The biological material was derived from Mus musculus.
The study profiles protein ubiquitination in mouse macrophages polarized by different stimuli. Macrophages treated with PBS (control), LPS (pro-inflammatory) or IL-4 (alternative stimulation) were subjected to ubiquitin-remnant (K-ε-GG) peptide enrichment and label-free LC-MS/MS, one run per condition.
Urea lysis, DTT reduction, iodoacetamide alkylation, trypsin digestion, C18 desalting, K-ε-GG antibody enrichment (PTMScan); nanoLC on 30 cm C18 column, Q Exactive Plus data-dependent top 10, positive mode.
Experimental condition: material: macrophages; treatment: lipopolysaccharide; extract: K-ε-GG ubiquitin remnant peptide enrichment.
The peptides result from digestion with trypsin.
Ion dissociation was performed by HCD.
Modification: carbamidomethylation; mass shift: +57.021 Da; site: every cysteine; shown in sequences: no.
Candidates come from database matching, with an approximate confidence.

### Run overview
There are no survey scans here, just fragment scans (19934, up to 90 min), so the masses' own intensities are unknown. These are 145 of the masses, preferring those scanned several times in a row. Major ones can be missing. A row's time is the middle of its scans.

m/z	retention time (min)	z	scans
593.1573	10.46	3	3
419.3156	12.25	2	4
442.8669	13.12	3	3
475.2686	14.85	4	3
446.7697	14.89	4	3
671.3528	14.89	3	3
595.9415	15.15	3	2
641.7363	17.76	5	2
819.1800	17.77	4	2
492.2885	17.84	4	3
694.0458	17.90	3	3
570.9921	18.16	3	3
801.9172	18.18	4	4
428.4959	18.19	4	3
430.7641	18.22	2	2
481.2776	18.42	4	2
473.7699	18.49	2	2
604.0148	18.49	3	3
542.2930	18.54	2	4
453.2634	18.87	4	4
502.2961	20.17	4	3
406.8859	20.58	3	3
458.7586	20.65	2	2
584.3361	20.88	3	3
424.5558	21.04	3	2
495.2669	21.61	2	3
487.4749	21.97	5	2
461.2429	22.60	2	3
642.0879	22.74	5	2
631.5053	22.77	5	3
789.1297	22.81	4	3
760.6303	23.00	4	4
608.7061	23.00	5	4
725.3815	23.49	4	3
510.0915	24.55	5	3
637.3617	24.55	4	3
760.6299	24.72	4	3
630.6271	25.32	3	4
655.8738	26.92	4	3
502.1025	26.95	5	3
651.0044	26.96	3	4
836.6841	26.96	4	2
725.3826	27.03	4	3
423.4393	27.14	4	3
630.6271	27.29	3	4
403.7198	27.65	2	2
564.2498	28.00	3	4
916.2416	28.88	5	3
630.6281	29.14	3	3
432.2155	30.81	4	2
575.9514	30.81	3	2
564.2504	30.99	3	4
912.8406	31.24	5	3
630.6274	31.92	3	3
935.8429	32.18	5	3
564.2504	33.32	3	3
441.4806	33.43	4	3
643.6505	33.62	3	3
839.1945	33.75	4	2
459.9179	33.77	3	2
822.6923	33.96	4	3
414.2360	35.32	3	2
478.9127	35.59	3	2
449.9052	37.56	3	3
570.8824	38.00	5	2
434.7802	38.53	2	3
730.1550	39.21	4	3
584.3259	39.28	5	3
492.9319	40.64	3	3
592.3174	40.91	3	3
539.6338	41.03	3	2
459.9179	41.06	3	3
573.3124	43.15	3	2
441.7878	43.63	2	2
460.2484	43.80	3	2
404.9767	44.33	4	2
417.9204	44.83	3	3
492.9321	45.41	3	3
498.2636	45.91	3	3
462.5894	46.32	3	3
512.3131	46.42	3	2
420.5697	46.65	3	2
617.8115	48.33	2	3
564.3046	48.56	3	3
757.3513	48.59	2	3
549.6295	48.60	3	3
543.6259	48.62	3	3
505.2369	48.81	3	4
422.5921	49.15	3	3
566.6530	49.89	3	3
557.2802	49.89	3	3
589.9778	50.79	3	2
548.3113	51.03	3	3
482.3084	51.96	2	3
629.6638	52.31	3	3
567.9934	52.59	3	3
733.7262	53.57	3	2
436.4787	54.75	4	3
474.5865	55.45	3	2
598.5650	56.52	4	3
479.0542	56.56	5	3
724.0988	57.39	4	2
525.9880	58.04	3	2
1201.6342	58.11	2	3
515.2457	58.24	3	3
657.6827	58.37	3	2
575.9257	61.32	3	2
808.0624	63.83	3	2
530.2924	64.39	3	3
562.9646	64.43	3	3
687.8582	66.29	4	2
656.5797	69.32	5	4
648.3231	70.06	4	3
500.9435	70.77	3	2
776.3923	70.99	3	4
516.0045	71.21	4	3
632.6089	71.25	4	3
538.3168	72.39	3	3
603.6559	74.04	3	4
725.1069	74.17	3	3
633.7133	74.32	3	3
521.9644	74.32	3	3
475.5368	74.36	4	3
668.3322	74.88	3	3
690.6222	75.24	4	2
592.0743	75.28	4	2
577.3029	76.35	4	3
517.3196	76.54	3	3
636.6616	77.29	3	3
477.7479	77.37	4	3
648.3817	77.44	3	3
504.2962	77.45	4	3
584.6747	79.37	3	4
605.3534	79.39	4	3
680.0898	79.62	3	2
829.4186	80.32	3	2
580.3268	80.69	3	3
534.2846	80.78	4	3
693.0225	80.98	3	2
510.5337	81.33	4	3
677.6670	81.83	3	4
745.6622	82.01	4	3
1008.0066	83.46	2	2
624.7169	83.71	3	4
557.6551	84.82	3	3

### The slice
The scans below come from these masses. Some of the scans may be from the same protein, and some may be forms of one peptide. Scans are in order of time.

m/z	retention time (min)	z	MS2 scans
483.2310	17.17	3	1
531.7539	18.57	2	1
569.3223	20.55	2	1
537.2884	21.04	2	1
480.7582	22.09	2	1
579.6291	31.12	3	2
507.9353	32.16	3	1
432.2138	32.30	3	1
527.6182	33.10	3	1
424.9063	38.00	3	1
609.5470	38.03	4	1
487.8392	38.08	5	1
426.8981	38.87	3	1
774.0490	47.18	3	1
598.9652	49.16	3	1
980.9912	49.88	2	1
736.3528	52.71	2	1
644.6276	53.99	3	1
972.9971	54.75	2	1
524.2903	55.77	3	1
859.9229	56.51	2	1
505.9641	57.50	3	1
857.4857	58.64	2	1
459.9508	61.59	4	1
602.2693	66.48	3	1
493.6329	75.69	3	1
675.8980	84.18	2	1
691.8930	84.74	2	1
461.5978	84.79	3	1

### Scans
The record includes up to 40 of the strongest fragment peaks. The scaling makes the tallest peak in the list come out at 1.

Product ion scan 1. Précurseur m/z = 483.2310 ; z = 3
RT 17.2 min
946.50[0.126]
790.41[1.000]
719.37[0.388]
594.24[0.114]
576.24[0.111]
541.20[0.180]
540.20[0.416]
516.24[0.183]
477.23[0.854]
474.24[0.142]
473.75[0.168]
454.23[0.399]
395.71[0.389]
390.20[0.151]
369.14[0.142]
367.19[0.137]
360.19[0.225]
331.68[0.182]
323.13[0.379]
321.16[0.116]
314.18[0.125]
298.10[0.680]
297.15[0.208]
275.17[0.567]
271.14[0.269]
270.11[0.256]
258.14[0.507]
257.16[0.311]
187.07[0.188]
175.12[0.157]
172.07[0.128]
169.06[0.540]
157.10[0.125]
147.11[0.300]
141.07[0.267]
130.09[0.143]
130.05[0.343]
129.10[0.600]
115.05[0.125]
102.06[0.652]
Candidate: EGEANGVAK[GG]SDQK picked at isotope +1
Certainty: 0.95
Next best: none
Peak labels:
790.41 y(6)
477.23 y(4)
298.10 b(3)-H2O
102.06 a(1)
129.10 y(1)-H2O
275.17 y(2)
169.06 b(2)-H2O
258.14 y(2)-NH3
540.20 b(6)-H2O
395.71 y(6)^2
719.37 y(5)
257.16 y(2)-H2O
147.11 y(1)
271.14 internal NGV
360.19 y(5)^2
187.07 b(2)
516.24 internal AK[GG]SD
473.75 y(8)^2
390.20 y(3)
130.09 y(1)-NH3
369.14 b(4)-H2O
172.07 internal NG
946.50 y(8)
314.18 internal AK[GG]
157.10 internal GV

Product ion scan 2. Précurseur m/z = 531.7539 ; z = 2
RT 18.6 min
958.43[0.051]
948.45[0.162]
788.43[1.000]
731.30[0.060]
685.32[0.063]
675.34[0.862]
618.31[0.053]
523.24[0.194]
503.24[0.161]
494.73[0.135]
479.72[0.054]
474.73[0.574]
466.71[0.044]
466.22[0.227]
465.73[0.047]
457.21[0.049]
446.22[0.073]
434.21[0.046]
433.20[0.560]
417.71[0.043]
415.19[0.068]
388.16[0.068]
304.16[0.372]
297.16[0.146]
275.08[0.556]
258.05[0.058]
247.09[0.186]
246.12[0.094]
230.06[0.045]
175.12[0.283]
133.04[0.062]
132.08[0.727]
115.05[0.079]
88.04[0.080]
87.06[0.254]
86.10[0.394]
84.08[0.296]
Candidate: NCLK[GG]EER
Certainty: 0.99
Next best: none
Peak labels:
788.43 y(5)
675.34 y(4)
474.73 y(6)^2
433.20 y(3)
275.08 b(2)
86.10 Imm-L/I
304.16 y(2)
175.12 y(1)
87.06 a(1)
466.22 y(6)-NH3^2
523.24 parent-NH3^2
247.09 a(2)
948.45 y(6)
388.16 b(3)
415.19 y(3)-H2O
133.04 Imm-C(cam)
258.05 b(2)-NH3
465.73 y(6)-H2O^2

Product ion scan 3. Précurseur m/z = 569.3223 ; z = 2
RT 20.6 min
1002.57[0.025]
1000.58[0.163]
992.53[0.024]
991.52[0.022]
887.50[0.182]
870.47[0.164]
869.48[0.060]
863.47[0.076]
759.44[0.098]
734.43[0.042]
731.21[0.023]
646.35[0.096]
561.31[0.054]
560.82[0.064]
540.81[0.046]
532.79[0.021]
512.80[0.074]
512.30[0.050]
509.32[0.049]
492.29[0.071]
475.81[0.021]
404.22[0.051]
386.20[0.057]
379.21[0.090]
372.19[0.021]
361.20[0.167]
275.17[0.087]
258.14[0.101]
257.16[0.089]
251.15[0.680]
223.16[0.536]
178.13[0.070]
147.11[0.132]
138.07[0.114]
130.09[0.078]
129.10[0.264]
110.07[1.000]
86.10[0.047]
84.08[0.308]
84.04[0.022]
Candidate: HLQLK[GG]EQK
Certainty: 0.99
Next best: none
Peak labels:
110.07 Imm-H
251.15 b(2)
223.16 a(2)
84.08 Imm-K-NH3
129.10 y(1)-H2O
887.50 y(6)
361.20 b(3)-H2O
870.47 y(6)-NH3
1000.58 y(7)
147.11 y(1)
258.14 y(2)-NH3
759.44 y(5)
646.35 y(4)
379.21 b(3)
257.16 y(2)-H2O
275.17 y(2)
130.09 y(1)-NH3
863.47 b(6)
492.29 b(4)
560.82 parent-NH3^2
869.48 y(6)-H2O
386.20 y(3)-H2O
404.22 y(3)
86.10 Imm-L/I
734.43 b(5)
992.53 b(7)+i
991.52 b(7)
84.04 Imm-E-H2O
372.19 internal K[GG]E

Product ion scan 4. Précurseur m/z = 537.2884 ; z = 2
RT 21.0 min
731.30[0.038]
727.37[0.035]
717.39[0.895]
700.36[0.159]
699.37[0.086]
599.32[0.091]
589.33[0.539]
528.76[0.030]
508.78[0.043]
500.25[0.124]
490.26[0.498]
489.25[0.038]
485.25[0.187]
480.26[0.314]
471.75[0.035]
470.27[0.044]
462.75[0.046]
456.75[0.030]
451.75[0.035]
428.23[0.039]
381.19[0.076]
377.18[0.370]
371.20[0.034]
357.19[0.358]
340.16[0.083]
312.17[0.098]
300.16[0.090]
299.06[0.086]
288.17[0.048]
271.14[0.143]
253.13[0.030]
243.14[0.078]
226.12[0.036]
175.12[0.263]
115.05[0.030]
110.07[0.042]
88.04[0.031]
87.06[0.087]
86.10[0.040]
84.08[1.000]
Candidate: NK[GG]QVLSDR
Certainty: 0.99
Next best: none
Peak labels:
717.39 y(6)
589.33 y(5)
490.26 y(4)
377.18 y(3)
357.19 b(2)
480.26 y(7)^2
175.12 y(1)
700.36 y(6)-NH3
87.06 a(1)
699.37 y(6)-H2O
340.16 b(2)-NH3
470.27 internal K[GG]QV
86.10 Imm-L/I
471.75 y(7)-NH3^2
371.20 internal K[GG]Q
88.04 Imm-D

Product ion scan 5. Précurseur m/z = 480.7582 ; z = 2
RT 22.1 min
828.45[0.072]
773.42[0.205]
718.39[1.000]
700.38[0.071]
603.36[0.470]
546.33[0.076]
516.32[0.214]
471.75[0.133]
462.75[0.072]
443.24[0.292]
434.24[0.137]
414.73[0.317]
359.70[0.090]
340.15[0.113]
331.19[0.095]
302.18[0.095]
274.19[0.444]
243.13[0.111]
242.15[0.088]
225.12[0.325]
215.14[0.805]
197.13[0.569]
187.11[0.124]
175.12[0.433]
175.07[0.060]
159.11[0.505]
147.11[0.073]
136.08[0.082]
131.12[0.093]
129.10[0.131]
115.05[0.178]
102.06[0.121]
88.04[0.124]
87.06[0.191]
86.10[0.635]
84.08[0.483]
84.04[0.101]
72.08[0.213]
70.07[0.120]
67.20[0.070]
Candidate: ELDSK[GG]VR
Certainty: 0.99
Next best: none
Peak labels:
718.39 y(5)
215.14 a(2)
86.10 Imm-L/I
603.36 y(4)
274.19 y(2)
175.12 y(1)
225.12 b(2)-H2O
516.32 y(3)
72.08 Imm-V
471.75 parent-H2O^2
88.04 Imm-D
102.06 a(1)
340.15 b(3)-H2O
243.13 b(2)
84.04 Imm-E-H2O
302.18 y(4)^2
359.70 y(5)^2
700.38 y(5)-H2O

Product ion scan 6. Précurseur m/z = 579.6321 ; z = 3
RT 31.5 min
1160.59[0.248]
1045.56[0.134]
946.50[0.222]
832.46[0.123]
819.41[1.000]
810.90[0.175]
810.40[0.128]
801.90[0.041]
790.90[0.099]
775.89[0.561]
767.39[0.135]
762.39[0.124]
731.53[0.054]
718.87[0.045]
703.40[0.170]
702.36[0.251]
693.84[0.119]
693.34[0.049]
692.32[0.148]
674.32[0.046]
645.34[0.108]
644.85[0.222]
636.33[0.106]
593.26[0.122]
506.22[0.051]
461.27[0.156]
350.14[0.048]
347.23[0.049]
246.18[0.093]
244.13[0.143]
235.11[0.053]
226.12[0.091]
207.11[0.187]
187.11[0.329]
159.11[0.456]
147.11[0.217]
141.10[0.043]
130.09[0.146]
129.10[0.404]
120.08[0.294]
Candidate: VSFDKDVNEK[GG]NTVK
Certainty: 0.99
Next best: none
Peak labels:
819.41 y(13)^2
775.89 y(12)^2
159.11 a(2)
129.10 y(1)-H2O
187.11 b(2)
120.08 Imm-F
702.36 y(11)^2
1160.59 y(9)
644.85 y(10)^2
946.50 y(7)
147.11 y(1)
207.11 internal SF-CO
810.90 y(13)-NH3^2
703.40 y(5)
461.27 y(4)
692.32 b(6)
130.09 y(1)-NH3
244.13 internal DK
767.39 y(12)-NH3^2
1045.56 y(8)
810.40 y(13)-H2O^2
832.46 y(6)
693.84 y(11)-NH3^2
636.33 y(10)-NH3^2
246.18 y(2)
235.11 internal SF
506.22 internal FDKD
347.23 y(3)
350.14 internal SFD
674.32 b(6)-H2O

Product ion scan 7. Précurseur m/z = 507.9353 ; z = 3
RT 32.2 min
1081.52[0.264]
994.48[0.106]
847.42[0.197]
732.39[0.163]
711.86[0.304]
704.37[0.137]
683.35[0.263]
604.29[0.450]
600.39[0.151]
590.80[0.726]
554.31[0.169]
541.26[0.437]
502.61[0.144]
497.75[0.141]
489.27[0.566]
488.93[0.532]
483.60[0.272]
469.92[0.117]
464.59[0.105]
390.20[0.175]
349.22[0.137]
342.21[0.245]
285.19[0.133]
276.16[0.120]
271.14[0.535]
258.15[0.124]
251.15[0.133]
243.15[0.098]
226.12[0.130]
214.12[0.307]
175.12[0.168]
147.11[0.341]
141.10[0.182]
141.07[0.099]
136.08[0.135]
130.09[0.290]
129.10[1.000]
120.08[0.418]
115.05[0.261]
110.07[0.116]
Candidate: VK[GG]VSFDKDVNEK
Certainty: 0.99
Next best: none
Peak labels:
129.10 y(1)-H2O
590.80 y(10)^2
489.27 y(4)
604.29 y(5)
541.26 y(9)^2
120.08 Imm-F
147.11 y(1)
214.12 internal VN
711.86 y(11)^2
130.09 y(1)-NH3
1081.52 y(9)
342.21 b(2)
847.42 y(7)
390.20 y(3)
732.39 y(6)
497.75 y(8)^2
258.15 y(2)-H2O
276.16 y(2)
994.48 y(8)

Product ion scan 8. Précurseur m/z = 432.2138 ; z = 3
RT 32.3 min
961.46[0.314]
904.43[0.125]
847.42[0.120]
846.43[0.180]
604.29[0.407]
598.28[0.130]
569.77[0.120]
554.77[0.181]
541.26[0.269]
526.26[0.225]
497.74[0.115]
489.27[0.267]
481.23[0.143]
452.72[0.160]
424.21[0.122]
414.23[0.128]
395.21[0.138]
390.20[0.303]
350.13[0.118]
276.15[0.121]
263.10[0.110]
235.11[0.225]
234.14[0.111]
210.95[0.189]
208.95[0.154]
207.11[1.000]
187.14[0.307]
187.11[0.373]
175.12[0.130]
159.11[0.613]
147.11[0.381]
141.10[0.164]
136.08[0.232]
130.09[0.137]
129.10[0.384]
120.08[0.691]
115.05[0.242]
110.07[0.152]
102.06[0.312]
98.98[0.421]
Relative to scan 7, this peptide measures about 227.16 Da lighter. Shared peaks include that scan's y(1), y(2), y(3), y(4) and y(5). Moved by the same mass, divided by the ion's charge: that scan's y(11)^2 to 598.28 (y(9)^2 here).
Candidate: VSFDK[GG]DVNEK
Certainty: 0.99
Next best: none
Peak labels:
207.11 internal SF-CO
120.08 Imm-F
159.11 a(2)
604.29 y(5)
129.10 y(1)-H2O
147.11 y(1)
187.11 b(2)
961.46 y(7)
102.06 Imm-E
390.20 y(3)
489.27 y(4)
235.11 internal SF
554.77 y(8)^2
846.43 y(6)
481.23 y(7)^2
130.09 y(1)-NH3
598.28 y(9)^2
276.15 y(2)
350.13 internal SFD
263.10 internal FD

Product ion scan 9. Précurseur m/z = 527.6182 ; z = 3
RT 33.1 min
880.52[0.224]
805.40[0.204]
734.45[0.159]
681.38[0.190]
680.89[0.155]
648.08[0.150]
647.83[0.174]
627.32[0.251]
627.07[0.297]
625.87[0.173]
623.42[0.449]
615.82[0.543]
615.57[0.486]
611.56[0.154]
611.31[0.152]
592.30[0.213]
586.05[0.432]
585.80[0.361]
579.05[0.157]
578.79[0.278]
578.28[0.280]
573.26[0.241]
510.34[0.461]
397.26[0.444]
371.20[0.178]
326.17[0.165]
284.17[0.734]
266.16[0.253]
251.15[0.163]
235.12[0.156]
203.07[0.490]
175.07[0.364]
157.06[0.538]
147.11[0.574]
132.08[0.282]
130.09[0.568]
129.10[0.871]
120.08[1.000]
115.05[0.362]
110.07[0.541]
Candidate: SDQK[GG]QEQLLLHK
Certainty: 0.99
Next best: none
Peak labels:
129.10 y(1)-H2O
284.17 y(2)
147.11 y(1)
130.09 y(1)-NH3
110.07 Imm-H
203.07 b(2)
510.34 y(4)
623.42 y(5)
397.26 y(3)
175.07 a(2)
266.16 y(2)-H2O
573.26 b(4)
880.52 y(7)
681.38 y(10)-NH3^2
371.20 internal QK[GG]
625.87 y(9)^2
251.15 internal LH
734.45 y(6)-NH3
680.89 y(10)-H2O^2

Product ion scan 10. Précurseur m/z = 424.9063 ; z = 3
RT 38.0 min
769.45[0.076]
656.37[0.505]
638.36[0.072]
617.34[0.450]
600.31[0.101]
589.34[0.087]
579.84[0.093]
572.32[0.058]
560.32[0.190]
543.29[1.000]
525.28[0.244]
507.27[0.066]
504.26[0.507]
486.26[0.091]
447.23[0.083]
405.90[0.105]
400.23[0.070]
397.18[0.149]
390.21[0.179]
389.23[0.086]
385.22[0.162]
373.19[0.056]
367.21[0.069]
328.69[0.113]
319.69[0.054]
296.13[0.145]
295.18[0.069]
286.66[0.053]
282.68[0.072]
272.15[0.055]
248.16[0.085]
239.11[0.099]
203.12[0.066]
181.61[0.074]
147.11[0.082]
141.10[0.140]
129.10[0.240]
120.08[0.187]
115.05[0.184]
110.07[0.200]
Candidate: K[GG]FNILGTHTK
Certainty: 0.99
Next best: none
Peak labels:
543.29 y(5)
504.26 b(3)
656.37 y(6)
617.34 b(4)
525.28 y(5)-H2O
129.10 y(1)-H2O
110.07 Imm-H
120.08 Imm-F
390.21 b(2)
385.22 y(3)
397.18 internal GTHT
296.13 internal GTH
328.69 y(6)^2
600.31 b(4)-NH3
239.11 internal TH
486.26 y(4)
589.34 a(4)
248.16 y(2)
147.11 y(1)
769.45 y(7)
638.36 y(6)-H2O
367.21 y(3)-H2O
507.27 y(9)-NH3^2
272.15 y(5)^2
319.69 y(6)-H2O^2

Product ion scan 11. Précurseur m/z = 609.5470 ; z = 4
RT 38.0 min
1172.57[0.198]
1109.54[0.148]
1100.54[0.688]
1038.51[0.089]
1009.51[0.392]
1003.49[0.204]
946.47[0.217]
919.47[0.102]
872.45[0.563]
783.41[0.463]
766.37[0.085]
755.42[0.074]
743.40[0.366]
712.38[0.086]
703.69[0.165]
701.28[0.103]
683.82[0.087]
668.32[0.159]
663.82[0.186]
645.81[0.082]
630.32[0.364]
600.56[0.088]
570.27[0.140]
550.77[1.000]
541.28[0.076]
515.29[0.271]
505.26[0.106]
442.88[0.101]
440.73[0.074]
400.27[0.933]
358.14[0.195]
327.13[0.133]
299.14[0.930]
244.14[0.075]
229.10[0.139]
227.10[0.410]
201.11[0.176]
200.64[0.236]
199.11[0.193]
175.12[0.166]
Candidate: YYSRPK[GG]EAPEPMELDDPKR
Certainty: 0.99
Next best: none
Peak labels:
550.77 y(9)^2
400.27 y(3)
299.14 a(2)
1100.54 y(9)
872.45 y(7)
227.10 internal PE
743.40 y(6)
630.32 y(5)
515.29 y(4)
200.64 y(3)^2
1003.49 y(8)
358.14 internal EPM
199.11 internal PE-CO
663.82 y(11)^2
201.11 internal PM-CO
175.12 y(1)
703.69 y(17)^3
668.32 b(10)^2
1109.54 b(8)
570.27 b(4)
229.10 internal PM
327.13 b(2)
701.28 internal PMELDD
442.88 y(11)^3
1038.51 b(7)
766.37 internal PK[GG]EAPE
244.14 internal SR

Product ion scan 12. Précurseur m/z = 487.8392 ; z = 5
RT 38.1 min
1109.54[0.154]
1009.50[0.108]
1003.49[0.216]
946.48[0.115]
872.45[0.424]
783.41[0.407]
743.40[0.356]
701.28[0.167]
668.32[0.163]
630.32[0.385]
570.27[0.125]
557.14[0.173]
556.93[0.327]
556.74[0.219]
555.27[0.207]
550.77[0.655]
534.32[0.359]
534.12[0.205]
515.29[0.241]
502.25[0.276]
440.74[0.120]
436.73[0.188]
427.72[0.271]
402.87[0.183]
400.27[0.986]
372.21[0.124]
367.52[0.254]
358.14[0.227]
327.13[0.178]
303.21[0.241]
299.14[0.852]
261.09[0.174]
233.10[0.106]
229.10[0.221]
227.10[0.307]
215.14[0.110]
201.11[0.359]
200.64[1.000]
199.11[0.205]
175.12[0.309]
The same neutral mass as scan 11, at another charge and at about the same time. Shared peaks include that scan's y(3), y(3)^2, y(4), y(5), y(6), y(7), y(8) and y(9)^2.
Candidate: YYSRPK[GG]EAPEPMELDDPKR
Certainty: 0.99
Next best: none
Peak labels:
200.64 y(3)^2
400.27 y(3)
299.14 a(2)
550.77 y(9)^2
872.45 y(7)
630.32 y(5)
201.11 internal PM-CO
743.40 y(6)
175.12 y(1)
227.10 internal PE
502.25 y(8)^2
427.72 y(7)-H2O^2
367.52 y(9)^3
515.29 y(4)
303.21 y(2)
358.14 internal EPM
229.10 internal PM
1003.49 y(8)
555.27 b(8)^2
199.11 internal PE-CO
436.73 y(7)^2
402.87 b(9)^3
327.13 b(2)
261.09 internal ME
701.28 internal PMELDD
668.32 b(10)^2
1109.54 b(8)
570.27 b(4)
372.21 y(6)^2
233.10 internal ME-CO

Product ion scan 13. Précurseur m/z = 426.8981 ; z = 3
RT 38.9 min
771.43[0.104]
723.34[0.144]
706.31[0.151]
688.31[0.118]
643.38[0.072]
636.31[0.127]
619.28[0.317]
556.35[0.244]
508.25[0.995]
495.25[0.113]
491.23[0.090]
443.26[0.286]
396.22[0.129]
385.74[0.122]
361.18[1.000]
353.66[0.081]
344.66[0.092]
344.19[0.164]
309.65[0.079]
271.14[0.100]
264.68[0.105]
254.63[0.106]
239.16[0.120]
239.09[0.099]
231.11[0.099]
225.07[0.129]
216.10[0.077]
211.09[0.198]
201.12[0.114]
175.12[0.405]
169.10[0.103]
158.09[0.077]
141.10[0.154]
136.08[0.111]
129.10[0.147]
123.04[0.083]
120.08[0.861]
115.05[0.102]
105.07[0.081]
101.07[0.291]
Candidate: TK[GG]VLSQFGER
Certainty: 0.99
Next best: none
Peak labels:
361.18 y(3)
508.25 y(4)
120.08 Imm-F
175.12 y(1)
619.28 y(5)-NH3
101.07 Imm-Q
443.26 b(3)
556.35 b(4)
344.19 b(2)
706.31 y(6)-NH3
723.34 y(6)
636.31 y(5)
201.12 internal LS
254.63 y(4)^2
771.43 b(6)
491.23 y(4)-NH3
353.66 y(6)-NH3^2
309.65 y(5)-H2O^2
158.09 y(1)-NH3
216.10 internal SQ
643.38 b(5)

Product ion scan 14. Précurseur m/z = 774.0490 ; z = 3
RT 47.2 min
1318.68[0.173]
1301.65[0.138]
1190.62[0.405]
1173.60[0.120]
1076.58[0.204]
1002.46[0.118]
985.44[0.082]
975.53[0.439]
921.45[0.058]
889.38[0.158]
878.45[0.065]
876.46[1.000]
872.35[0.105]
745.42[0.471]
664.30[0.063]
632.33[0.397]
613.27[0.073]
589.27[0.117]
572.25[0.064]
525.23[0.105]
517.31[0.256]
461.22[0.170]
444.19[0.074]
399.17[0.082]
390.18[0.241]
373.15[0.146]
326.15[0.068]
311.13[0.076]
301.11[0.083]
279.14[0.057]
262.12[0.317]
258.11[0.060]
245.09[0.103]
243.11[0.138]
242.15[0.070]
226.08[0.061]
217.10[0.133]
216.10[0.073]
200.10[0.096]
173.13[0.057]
Candidate: FNQAQEGNIQNTVMLDK[GG]QK
Certainty: 0.99
Next best: none
Peak labels:
876.46 y(6)
745.42 y(5)
975.53 y(7)
1190.62 y(9)
632.33 y(4)
262.12 b(2)
517.31 y(3)
390.18 b(3)
1076.58 y(8)
1318.68 y(10)
461.22 b(4)
889.38 b(8)
373.15 b(3)-NH3
1301.65 y(10)-NH3
243.11 internal NQ
1173.60 y(9)-NH3
1002.46 b(9)
589.27 b(5)
872.35 b(8)-NH3
245.09 b(2)-NH3
200.10 internal QA
301.11 internal EGN
985.44 b(9)-NH3
444.19 b(4)-NH3
216.10 internal NT
242.15 internal IQ
572.25 b(5)-NH3
258.11 internal QE
921.45 y(15)-H2O^2

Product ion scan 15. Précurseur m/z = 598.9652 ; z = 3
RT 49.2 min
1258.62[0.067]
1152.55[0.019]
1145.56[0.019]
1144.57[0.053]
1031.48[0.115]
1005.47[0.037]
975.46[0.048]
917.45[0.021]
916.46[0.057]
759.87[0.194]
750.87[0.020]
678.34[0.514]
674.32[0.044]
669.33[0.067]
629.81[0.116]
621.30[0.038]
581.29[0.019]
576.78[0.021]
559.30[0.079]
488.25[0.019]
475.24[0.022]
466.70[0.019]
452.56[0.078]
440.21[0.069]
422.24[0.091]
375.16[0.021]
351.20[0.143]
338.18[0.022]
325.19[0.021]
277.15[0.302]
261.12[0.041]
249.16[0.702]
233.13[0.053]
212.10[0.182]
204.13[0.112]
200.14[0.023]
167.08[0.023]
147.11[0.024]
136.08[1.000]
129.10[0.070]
Candidate: YLYPNIDK[GG]DHAFGK
Certainty: 0.99
Next best: none
Peak labels:
136.08 Imm-Y
249.16 a(2)
678.34 y(11)^2
277.15 b(2)
759.87 y(12)^2
212.10 internal PN
351.20 y(3)
629.81 y(10)^2
1031.48 y(8)
204.13 y(2)
422.24 y(4)
559.30 y(5)
452.56 y(11)^3
129.10 y(1)-H2O
440.21 b(3)
669.33 y(11)-H2O^2
1258.62 y(10)
916.46 y(7)
1144.57 y(9)
233.13 internal YP-CO
674.32 y(6)
261.12 internal YP
621.30 y(10)-NH3^2
147.11 y(1)
325.19 internal PNI
375.16 internal YPN
750.87 y(12)-H2O^2
488.25 internal LYPN

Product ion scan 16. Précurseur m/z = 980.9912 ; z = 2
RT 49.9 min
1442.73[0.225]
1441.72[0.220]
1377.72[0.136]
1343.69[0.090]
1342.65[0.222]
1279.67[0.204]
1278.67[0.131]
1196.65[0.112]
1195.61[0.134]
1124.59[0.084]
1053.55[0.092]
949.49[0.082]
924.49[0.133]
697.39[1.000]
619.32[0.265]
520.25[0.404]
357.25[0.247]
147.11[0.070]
Candidate: NYK[GG]VM[Oxidation]AAENIPENPLK
Certainty: 0.90
Next best: none
Peak labels:
697.39 y(6)
520.25 b(3)
619.32 b(4)
357.25 y(3)
1442.73 y(13)+i
1342.65 y(12)
1441.72 y(13)
1377.72 y(13)-CH4SO
1195.61 y(11)
1053.55 y(9)
1124.59 y(10)
147.11 y(1)

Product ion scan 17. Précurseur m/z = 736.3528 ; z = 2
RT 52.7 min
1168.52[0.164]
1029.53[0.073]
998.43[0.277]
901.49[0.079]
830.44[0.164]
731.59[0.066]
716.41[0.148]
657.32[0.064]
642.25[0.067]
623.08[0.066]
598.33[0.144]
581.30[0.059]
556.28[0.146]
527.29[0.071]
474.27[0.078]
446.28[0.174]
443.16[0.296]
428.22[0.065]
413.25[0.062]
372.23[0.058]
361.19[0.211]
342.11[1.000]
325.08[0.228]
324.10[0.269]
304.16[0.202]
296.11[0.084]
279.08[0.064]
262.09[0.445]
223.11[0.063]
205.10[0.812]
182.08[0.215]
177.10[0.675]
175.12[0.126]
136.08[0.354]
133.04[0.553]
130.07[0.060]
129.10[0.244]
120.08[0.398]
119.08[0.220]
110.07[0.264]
Candidate: GFVGLK[GG]NAGATCY
Certainty: 0.99
Next best: none
Peak labels:
342.11 y(2)
205.10 b(2)
177.10 a(2)
133.04 Imm-C(cam)
262.09 internal TC
120.08 Imm-F
136.08 Imm-Y
443.16 y(3)
998.43 y(8)
324.10 y(2)-H2O
182.08 y(1)
361.19 b(4)
304.16 b(3)
446.28 a(5)
830.44 b(7)
716.41 b(6)
901.49 b(8)
474.27 b(5)
1029.53 b(10)
527.29 internal GLK[GG]N
642.25 y(6)
428.22 internal K[GG]NA
413.25 internal GLK[GG]

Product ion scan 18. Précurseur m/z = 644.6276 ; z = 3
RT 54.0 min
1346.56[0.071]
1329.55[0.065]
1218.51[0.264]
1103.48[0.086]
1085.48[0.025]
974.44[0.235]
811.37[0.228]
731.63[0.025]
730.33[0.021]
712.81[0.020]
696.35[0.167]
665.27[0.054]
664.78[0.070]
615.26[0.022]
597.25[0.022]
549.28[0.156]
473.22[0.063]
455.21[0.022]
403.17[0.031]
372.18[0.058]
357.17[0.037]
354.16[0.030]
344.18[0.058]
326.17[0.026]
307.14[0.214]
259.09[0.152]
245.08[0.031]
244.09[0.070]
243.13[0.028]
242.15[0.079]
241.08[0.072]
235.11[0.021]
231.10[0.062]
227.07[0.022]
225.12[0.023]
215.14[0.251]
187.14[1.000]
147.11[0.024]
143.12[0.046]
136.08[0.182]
Candidate: TLEELQDEYDFK[GG]CK
Certainty: 0.99
Next best: none
Peak labels:
187.14 a(2)
1218.51 y(8)
215.14 b(2)
974.44 y(6)
811.37 y(5)
307.14 y(2)
136.08 Imm-Y
696.35 y(4)
549.28 y(3)
259.09 internal EE
1103.48 y(7)
242.15 internal LQ
241.08 internal EE-H2O
1346.56 y(9)
244.09 internal QD
664.78 y(9)-H2O^2
1329.55 y(9)-NH3
473.22 b(4)
231.10 internal EE-CO
344.18 b(3)
372.18 internal LEE
665.27 y(9)-NH3^2
245.08 internal DE
403.17 internal K[GG]C
354.16 internal LEE-H2O
243.13 internal LE
326.17 b(3)-H2O
1085.48 y(7)-H2O
147.11 y(1)
225.12 internal LE-H2O
227.07 internal DE-H2O
455.21 b(4)-H2O
730.33 y(10)^2

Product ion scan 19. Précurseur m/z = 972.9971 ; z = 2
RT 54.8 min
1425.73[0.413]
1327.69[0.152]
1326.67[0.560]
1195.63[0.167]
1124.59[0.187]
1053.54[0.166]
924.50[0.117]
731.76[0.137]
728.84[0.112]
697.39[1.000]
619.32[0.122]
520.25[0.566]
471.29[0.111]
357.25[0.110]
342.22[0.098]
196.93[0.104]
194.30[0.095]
Compared with scan 16, the neutral mass is about 15.99 Da lighter. The peaks in common include scan 16's b(3), b(4), y(3), y(6), y(9), y(10) and y(11). Shifted by that mass: scan 16's y(12) to 1326.67, y(13) to 1425.73.
Candidate: NYK[GG]VMAAENIPENPLK
Certainty: 0.99
Next best: none
Peak labels:
697.39 y(6)
520.25 b(3)
1326.67 y(12)
1425.73 y(13)
1124.59 y(10)
1195.63 y(11)
1053.54 y(9)
619.32 b(4)
924.50 y(8)
728.84 b(12)-H2O^2
471.29 y(4)
357.25 y(3)
342.22 internal K[GG]V

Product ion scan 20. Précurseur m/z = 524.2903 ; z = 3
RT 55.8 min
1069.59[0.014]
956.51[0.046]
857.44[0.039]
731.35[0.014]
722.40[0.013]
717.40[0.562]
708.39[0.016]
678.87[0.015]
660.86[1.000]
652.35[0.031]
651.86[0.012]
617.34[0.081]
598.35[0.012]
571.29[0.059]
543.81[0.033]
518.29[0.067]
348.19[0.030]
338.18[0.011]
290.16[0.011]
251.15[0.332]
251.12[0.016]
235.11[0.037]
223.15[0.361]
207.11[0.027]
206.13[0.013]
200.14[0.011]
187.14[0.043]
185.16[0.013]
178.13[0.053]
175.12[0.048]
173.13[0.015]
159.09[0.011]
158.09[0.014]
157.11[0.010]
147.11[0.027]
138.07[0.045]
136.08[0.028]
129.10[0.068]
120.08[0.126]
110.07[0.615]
Candidate: HLSFIVRFPNQGR
Certainty: 0.99
Next best: none
Peak labels:
660.86 y(11)^2
110.07 Imm-H
717.40 y(12)^2
223.15 a(2)
251.15 b(2)
120.08 Imm-F
617.34 y(10)^2
518.29 parent-H2O^3
571.29 y(5)
175.12 y(1)
956.51 y(8)-NH3
857.44 y(7)-NH3
235.11 internal SF
543.81 y(9)^2
652.35 y(11)-NH3^2
348.19 internal LSF
207.11 internal SF-CO
708.39 y(12)-H2O^2
1069.59 y(9)-NH3
158.09 y(1)-NH3
651.86 y(11)-H2O^2
338.18 b(3)
157.11 y(1)-H2O

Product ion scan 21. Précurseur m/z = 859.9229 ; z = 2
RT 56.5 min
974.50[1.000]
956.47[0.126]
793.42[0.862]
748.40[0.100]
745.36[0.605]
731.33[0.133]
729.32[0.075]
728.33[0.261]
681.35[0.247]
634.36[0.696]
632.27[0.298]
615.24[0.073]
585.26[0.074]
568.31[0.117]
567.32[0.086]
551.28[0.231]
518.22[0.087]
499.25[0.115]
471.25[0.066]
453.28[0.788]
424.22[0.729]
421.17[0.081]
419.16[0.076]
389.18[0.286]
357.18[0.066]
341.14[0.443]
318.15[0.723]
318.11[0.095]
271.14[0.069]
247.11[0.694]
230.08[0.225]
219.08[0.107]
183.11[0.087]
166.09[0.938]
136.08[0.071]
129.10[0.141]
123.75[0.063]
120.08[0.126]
Candidate: VM[Oxidation]AAENIPENPLK[GG]Y
Certainty: 0.99
Next best: none
Peak labels:
974.50 y(7)
793.42 internal PENPLK[GG]
453.28 internal PLK[GG]
424.22 y(2)
318.15 b(3)
634.36 y(4)
247.11 b(2)
745.36 b(7)
341.14 internal PEN
632.27 b(6)
389.18 b(4)
728.33 b(7)-NH3
681.35 b(7)-CH4SO
551.28 internal PENPL
219.08 internal M[Oxidation]A
748.40 y(5)
183.11 b(2)-CH4SO
518.22 b(5)
419.16 internal M[Oxidation]AAE
615.24 b(6)-NH3
136.08 Imm-Y
357.18 internal ENI

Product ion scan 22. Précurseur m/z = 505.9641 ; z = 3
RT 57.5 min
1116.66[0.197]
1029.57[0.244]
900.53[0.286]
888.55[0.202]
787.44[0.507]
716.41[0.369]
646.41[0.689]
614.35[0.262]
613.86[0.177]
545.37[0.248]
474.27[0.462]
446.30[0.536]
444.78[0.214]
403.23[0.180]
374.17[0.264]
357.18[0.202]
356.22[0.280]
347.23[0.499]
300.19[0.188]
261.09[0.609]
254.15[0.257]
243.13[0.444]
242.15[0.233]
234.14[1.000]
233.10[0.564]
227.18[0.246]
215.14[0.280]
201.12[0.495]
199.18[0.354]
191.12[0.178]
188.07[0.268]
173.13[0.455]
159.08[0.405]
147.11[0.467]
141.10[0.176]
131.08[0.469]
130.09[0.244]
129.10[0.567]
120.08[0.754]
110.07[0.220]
Candidate: ASLQDLK[GG]TVVISK
Certainty: 0.99
Next best: none
Peak labels:
234.14 y(2)
646.41 y(6)
129.10 y(1)-H2O
446.30 y(4)
347.23 y(3)
201.12 internal SL
131.08 a(2)
147.11 y(1)
173.13 internal SL-CO
159.08 b(2)
215.14 y(4)-NH3^2
614.35 y(10)-NH3^2
254.15 b(3)-H2O
545.37 y(5)
130.09 y(1)-NH3
242.15 internal LQ
444.78 y(7)^2
357.18 internal LQD
888.55 y(7)
1116.66 y(9)
300.19 internal TVV
613.86 y(10)-H2O^2

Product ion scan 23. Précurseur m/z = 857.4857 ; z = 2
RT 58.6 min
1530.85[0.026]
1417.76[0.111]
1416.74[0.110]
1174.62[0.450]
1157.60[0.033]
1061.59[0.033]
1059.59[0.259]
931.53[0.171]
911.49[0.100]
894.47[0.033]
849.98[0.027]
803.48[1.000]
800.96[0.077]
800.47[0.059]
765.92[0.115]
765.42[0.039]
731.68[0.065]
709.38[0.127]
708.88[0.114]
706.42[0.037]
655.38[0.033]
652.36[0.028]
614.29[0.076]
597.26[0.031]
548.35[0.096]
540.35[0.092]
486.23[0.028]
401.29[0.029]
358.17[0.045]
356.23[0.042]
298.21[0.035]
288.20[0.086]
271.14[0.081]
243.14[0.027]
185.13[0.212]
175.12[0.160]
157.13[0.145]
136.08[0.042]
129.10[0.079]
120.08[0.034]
Candidate: ALLK[GG]DQQPGTFLLR
Certainty: 0.99
Next best: none
Peak labels:
803.48 y(7)
1174.62 y(10)
1059.59 y(9)
185.13 b(2)
931.53 y(8)
175.12 y(1)
157.13 a(2)
709.38 y(11)^2+i
708.88 y(11)^2
911.49 b(7)
548.35 y(4)
540.35 b(4)
288.20 y(2)
614.29 internal K[GG]DQQ
358.17 internal K[GG]D
356.23 internal LK[GG]
765.42 y(12)^2
706.42 y(6)
298.21 b(3)
120.08 Imm-F
655.38 b(5)
894.47 b(7)-NH3
1157.60 y(10)-NH3
401.29 y(3)
486.23 internal K[GG]DQ

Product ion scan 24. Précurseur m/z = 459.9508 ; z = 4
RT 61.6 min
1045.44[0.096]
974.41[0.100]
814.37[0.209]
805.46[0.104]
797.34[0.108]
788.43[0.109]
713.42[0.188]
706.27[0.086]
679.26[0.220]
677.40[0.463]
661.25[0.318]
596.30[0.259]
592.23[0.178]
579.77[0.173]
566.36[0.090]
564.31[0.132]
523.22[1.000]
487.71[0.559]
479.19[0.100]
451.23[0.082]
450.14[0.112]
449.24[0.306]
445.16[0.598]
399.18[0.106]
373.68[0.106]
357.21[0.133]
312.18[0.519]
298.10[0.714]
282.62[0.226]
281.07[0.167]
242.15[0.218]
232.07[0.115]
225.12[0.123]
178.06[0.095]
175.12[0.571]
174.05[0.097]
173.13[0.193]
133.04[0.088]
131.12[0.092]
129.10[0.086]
Candidate: CHFFSLACW[Dioxidation]FHHR
Certainty: 0.90
Next best: none
Peak labels:
523.22 y(7)^2
298.10 b(2)
445.16 b(3)
175.12 y(1)
487.71 y(6)^2
312.18 y(2)
661.25 b(5)-H2O
449.24 y(3)
596.30 y(4)
679.26 b(5)
814.37 y(5)
592.23 b(4)
579.77 y(8)^2
225.12 y(3)^2
232.07 internal AC
450.14 internal ACW[Dioxidation]
797.34 y(5)-NH3
399.18 y(5)-NH3^2
479.19 y(6)-NH3^2
974.41 y(6)
1045.44 y(7)
133.04 a(1)

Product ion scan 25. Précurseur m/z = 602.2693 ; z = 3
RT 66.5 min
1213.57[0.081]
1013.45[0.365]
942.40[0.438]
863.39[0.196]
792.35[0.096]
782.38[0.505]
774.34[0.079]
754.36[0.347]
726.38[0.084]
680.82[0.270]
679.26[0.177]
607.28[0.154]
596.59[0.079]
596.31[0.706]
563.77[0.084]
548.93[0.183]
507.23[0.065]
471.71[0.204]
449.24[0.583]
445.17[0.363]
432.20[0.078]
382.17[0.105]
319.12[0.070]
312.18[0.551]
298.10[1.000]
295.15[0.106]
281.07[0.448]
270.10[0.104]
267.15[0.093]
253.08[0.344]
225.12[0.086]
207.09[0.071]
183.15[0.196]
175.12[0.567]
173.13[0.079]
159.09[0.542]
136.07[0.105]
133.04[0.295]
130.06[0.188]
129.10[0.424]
Against scan 24, this peptide measures about 31.99 Da lighter. The peaks in common include scan 24's b(2), b(3), b(5), y(1), y(2), y(3), y(3)^2 and y(4). Shifted by that mass, divided by the ion's charge: scan 24's y(5) to 782.38, y(6) to 942.40, y(6)^2 to 471.71, y(7) to 1013.45, y(7)^2 to 507.23.
Candidate: CHFFSLACWFHHR
Certainty: 0.99
Next best: none
Peak labels:
298.10 b(2)
596.31 y(4)
449.24 y(3)
175.12 y(1)
312.18 y(2)
159.09 Imm-W
782.38 y(5)
942.40 y(6)
1013.45 y(7)
445.17 b(3)
754.36 y(11)^2
133.04 a(1)
680.82 y(10)^2
471.71 y(6)^2
863.39 b(7)
548.93 y(12)^3
679.26 b(5)
607.28 y(9)^2
295.15 y(2)-NH3
382.17 internal FFS
270.10 a(2)
792.35 b(6)
225.12 y(3)^2
563.77 y(8)^2
1213.57 y(9)
774.34 b(6)-H2O
596.59 parent-NH3^3
432.20 b(7)^2
507.23 y(7)^2

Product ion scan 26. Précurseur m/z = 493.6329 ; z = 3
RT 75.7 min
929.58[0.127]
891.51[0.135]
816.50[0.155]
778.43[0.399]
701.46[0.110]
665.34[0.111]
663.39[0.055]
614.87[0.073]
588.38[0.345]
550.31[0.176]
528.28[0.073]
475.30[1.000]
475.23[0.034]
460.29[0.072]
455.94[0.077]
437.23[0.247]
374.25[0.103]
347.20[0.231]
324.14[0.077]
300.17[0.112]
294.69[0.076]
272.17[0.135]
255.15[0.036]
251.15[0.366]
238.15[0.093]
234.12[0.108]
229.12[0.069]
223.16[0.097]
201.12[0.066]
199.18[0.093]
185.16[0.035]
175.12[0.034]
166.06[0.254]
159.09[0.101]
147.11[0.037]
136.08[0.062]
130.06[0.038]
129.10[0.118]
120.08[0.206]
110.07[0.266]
Candidate: IHWLLDLITARK
Certainty: 0.99
Next best: none
Peak labels:
475.30 y(4)
778.43 b(6)
251.15 b(2)
588.38 y(5)
110.07 Imm-H
437.23 b(3)
550.31 b(4)
816.50 y(7)
272.17 internal WL-CO
891.51 b(7)
929.58 y(8)
129.10 y(1)-H2O
300.17 internal WL
701.46 y(6)
374.25 y(3)
159.09 Imm-W
223.16 a(2)
238.15 y(4)^2
324.14 internal HW
455.94 y(11)^3
294.69 y(5)^2
614.87 y(10)^2
528.28 internal WLLD
229.12 internal LD
201.12 internal LD-CO
663.39 b(5)
147.11 y(1)

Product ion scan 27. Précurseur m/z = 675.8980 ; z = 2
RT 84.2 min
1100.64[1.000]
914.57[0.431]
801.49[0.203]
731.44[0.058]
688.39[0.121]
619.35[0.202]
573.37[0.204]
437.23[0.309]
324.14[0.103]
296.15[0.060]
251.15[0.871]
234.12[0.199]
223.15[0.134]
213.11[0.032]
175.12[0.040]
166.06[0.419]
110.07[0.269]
Against scan 26, the neutral mass is about 128.10 Da lighter. Shared peaks include that scan's b(2) and b(3). Shifted by that mass: that scan's y(6) to 573.37 (y(5) here), y(7) to 688.39 (y(6) here), y(8) to 801.49 (y(7) here).
Candidate: IHWLLDLITAR
Certainty: 0.99
Next best: none
Peak labels:
1100.64 y(9)
251.15 b(2)
914.57 y(8)
437.23 b(3)
110.07 Imm-H
573.37 y(5)
801.49 y(7)
619.35 y(10)^2
223.15 a(2)
688.39 y(6)
324.14 internal HW
296.15 internal HW-CO
175.12 y(1)

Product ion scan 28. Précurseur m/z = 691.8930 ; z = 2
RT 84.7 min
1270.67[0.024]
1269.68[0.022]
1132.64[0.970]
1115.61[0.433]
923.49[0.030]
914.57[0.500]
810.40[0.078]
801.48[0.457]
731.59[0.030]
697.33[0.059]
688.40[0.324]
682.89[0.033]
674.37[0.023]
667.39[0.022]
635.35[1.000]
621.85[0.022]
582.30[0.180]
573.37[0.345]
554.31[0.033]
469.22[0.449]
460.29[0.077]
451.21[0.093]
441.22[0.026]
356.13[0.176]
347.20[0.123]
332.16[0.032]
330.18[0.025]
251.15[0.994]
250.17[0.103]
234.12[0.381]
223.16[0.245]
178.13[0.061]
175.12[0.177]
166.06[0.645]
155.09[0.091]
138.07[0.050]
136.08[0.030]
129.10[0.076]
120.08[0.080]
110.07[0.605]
Against scan 27, the neutral mass is about 31.99 Da heavier. Shared peaks include scan 27's b(2), y(1), y(5), y(6), y(7) and y(8). Shifted by that mass, divided by the ion's charge: that scan's b(3) to 469.22, y(9) to 1132.64, y(10)^2 to 635.35.
Candidate: IHW[Dioxidation]LLDLITAR
Certainty: 0.90
Next best: none
Peak labels:
635.35 y(10)^2
251.15 b(2)
1132.64 y(9)
110.07 Imm-H
914.57 y(8)
801.48 y(7)
469.22 b(3)
1115.61 y(9)-NH3
573.37 y(5)
688.40 y(6)
223.16 a(2)
582.30 b(4)
175.12 y(1)
356.13 internal HW[Dioxidation]
347.20 y(3)
451.21 b(3)-H2O
460.29 y(4)
554.31 a(4)
682.89 parent-H2O^2
332.16 internal W[Dioxidation]L
923.49 b(7)
441.22 a(3)
330.18 y(3)-NH3
1269.68 y(10)

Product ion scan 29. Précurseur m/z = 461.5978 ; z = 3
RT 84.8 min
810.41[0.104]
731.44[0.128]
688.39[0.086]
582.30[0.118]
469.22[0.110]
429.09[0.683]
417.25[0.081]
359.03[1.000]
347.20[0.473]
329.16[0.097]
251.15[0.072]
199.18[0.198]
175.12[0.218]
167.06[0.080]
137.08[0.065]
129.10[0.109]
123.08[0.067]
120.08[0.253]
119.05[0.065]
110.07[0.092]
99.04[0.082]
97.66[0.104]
The same neutral mass as scan 28, in a different charge state and at about the same time. Shared peaks include scan 28's b(2), b(3), b(4), y(1), y(3) and y(6).
Candidate: IHW[Dioxidation]LLDLITAR
Certainty: 0.90
Next best: none
Peak labels:
347.20 y(3)
175.12 y(1)
582.30 b(4)
469.22 b(3)
810.41 b(6)
110.07 Imm-H
688.39 y(6)
251.15 b(2)

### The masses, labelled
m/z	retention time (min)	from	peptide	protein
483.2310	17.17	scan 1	EGEANGVAK[GG]SDQK picked at isotope +1	Stat1
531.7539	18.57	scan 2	NCLK[GG]EER	Stat1
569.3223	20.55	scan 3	HLQLK[GG]EQK	Stat1
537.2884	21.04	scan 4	NK[GG]QVLSDR	Stat1
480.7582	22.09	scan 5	ELDSK[GG]VR	Stat1
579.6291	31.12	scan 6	VSFDKDVNEK[GG]NTVK	a variant or close relative of Stat1
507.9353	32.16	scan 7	VK[GG]VSFDKDVNEK	a variant or close relative of Stat1
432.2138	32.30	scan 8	VSFDK[GG]DVNEK	a variant or close relative of Stat1
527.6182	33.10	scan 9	SDQK[GG]QEQLLLHK	Stat1
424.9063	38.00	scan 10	K[GG]FNILGTHTK	Stat1
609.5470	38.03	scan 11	YYSRPK[GG]EAPEPMELDDPKR	Stat1
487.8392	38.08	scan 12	YYSRPK[GG]EAPEPMELDDPKR	Stat1
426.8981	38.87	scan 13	TK[GG]VLSQFGER	Nisch
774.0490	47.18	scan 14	FNQAQEGNIQNTVMLDK[GG]QK	Stat1
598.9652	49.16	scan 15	YLYPNIDK[GG]DHAFGK	Stat1
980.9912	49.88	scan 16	NYK[GG]VM[Oxidation]AAENIPENPLK	Stat1
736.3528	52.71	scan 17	GFVGLK[GG]NAGATCY	Usp9x (or a close relative)
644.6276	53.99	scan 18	TLEELQDEYDFK[GG]CK	Stat1
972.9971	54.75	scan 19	NYK[GG]VMAAENIPENPLK	Stat1
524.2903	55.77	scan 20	HLSFIVRFPNQGR	Usp9x
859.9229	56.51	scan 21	VM[Oxidation]AAENIPENPLK[GG]Y	Stat1
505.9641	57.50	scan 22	ASLQDLK[GG]TVVISK	Nisch
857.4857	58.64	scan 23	ALLK[GG]DQQPGTFLLR	Stat1
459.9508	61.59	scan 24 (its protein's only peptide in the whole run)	CHFFSLACW[Dioxidation]FHHR	Napsa (rests on one peptide)
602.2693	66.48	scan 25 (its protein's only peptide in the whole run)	CHFFSLACWFHHR	Napsa (rests on one peptide)
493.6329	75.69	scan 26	IHWLLDLITARK	Idua
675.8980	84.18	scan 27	IHWLLDLITAR	Idua
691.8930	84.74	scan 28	IHW[Dioxidation]LLDLITAR	Idua
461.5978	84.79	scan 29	IHW[Dioxidation]LLDLITAR	Idua

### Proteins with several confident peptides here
- Scans 1, 2, 3, 4, 5, 6, 7, 8, 9, 10, 11, 12, 14, 15, 16, 18, 19, 21 and 23: 17 peptides of Signal transducer and activator of transcription 1 (Stat1, P42225) or of its close relatives.
- Scans 13 and 22: 2 peptides of Nischarin (Nisch, Q80TM9). These scans cover residues 424-433 and 1003-1015 of its 1593 residues.
- Scans 17 and 20: 2 peptides of Ubiquitin carboxyl-terminal hydrolase 9X (Usp9x, P70398). These scans cover residues 885-897 and 1555-1567 of its 2559 residues. 1 of the peptides could also come from a close relative.
- Scans 26, 27, 28 and 29: 2 peptides of Alpha-L-iduronidase (Idua, P48441). These scans cover residues 80-91 of its 634 residues.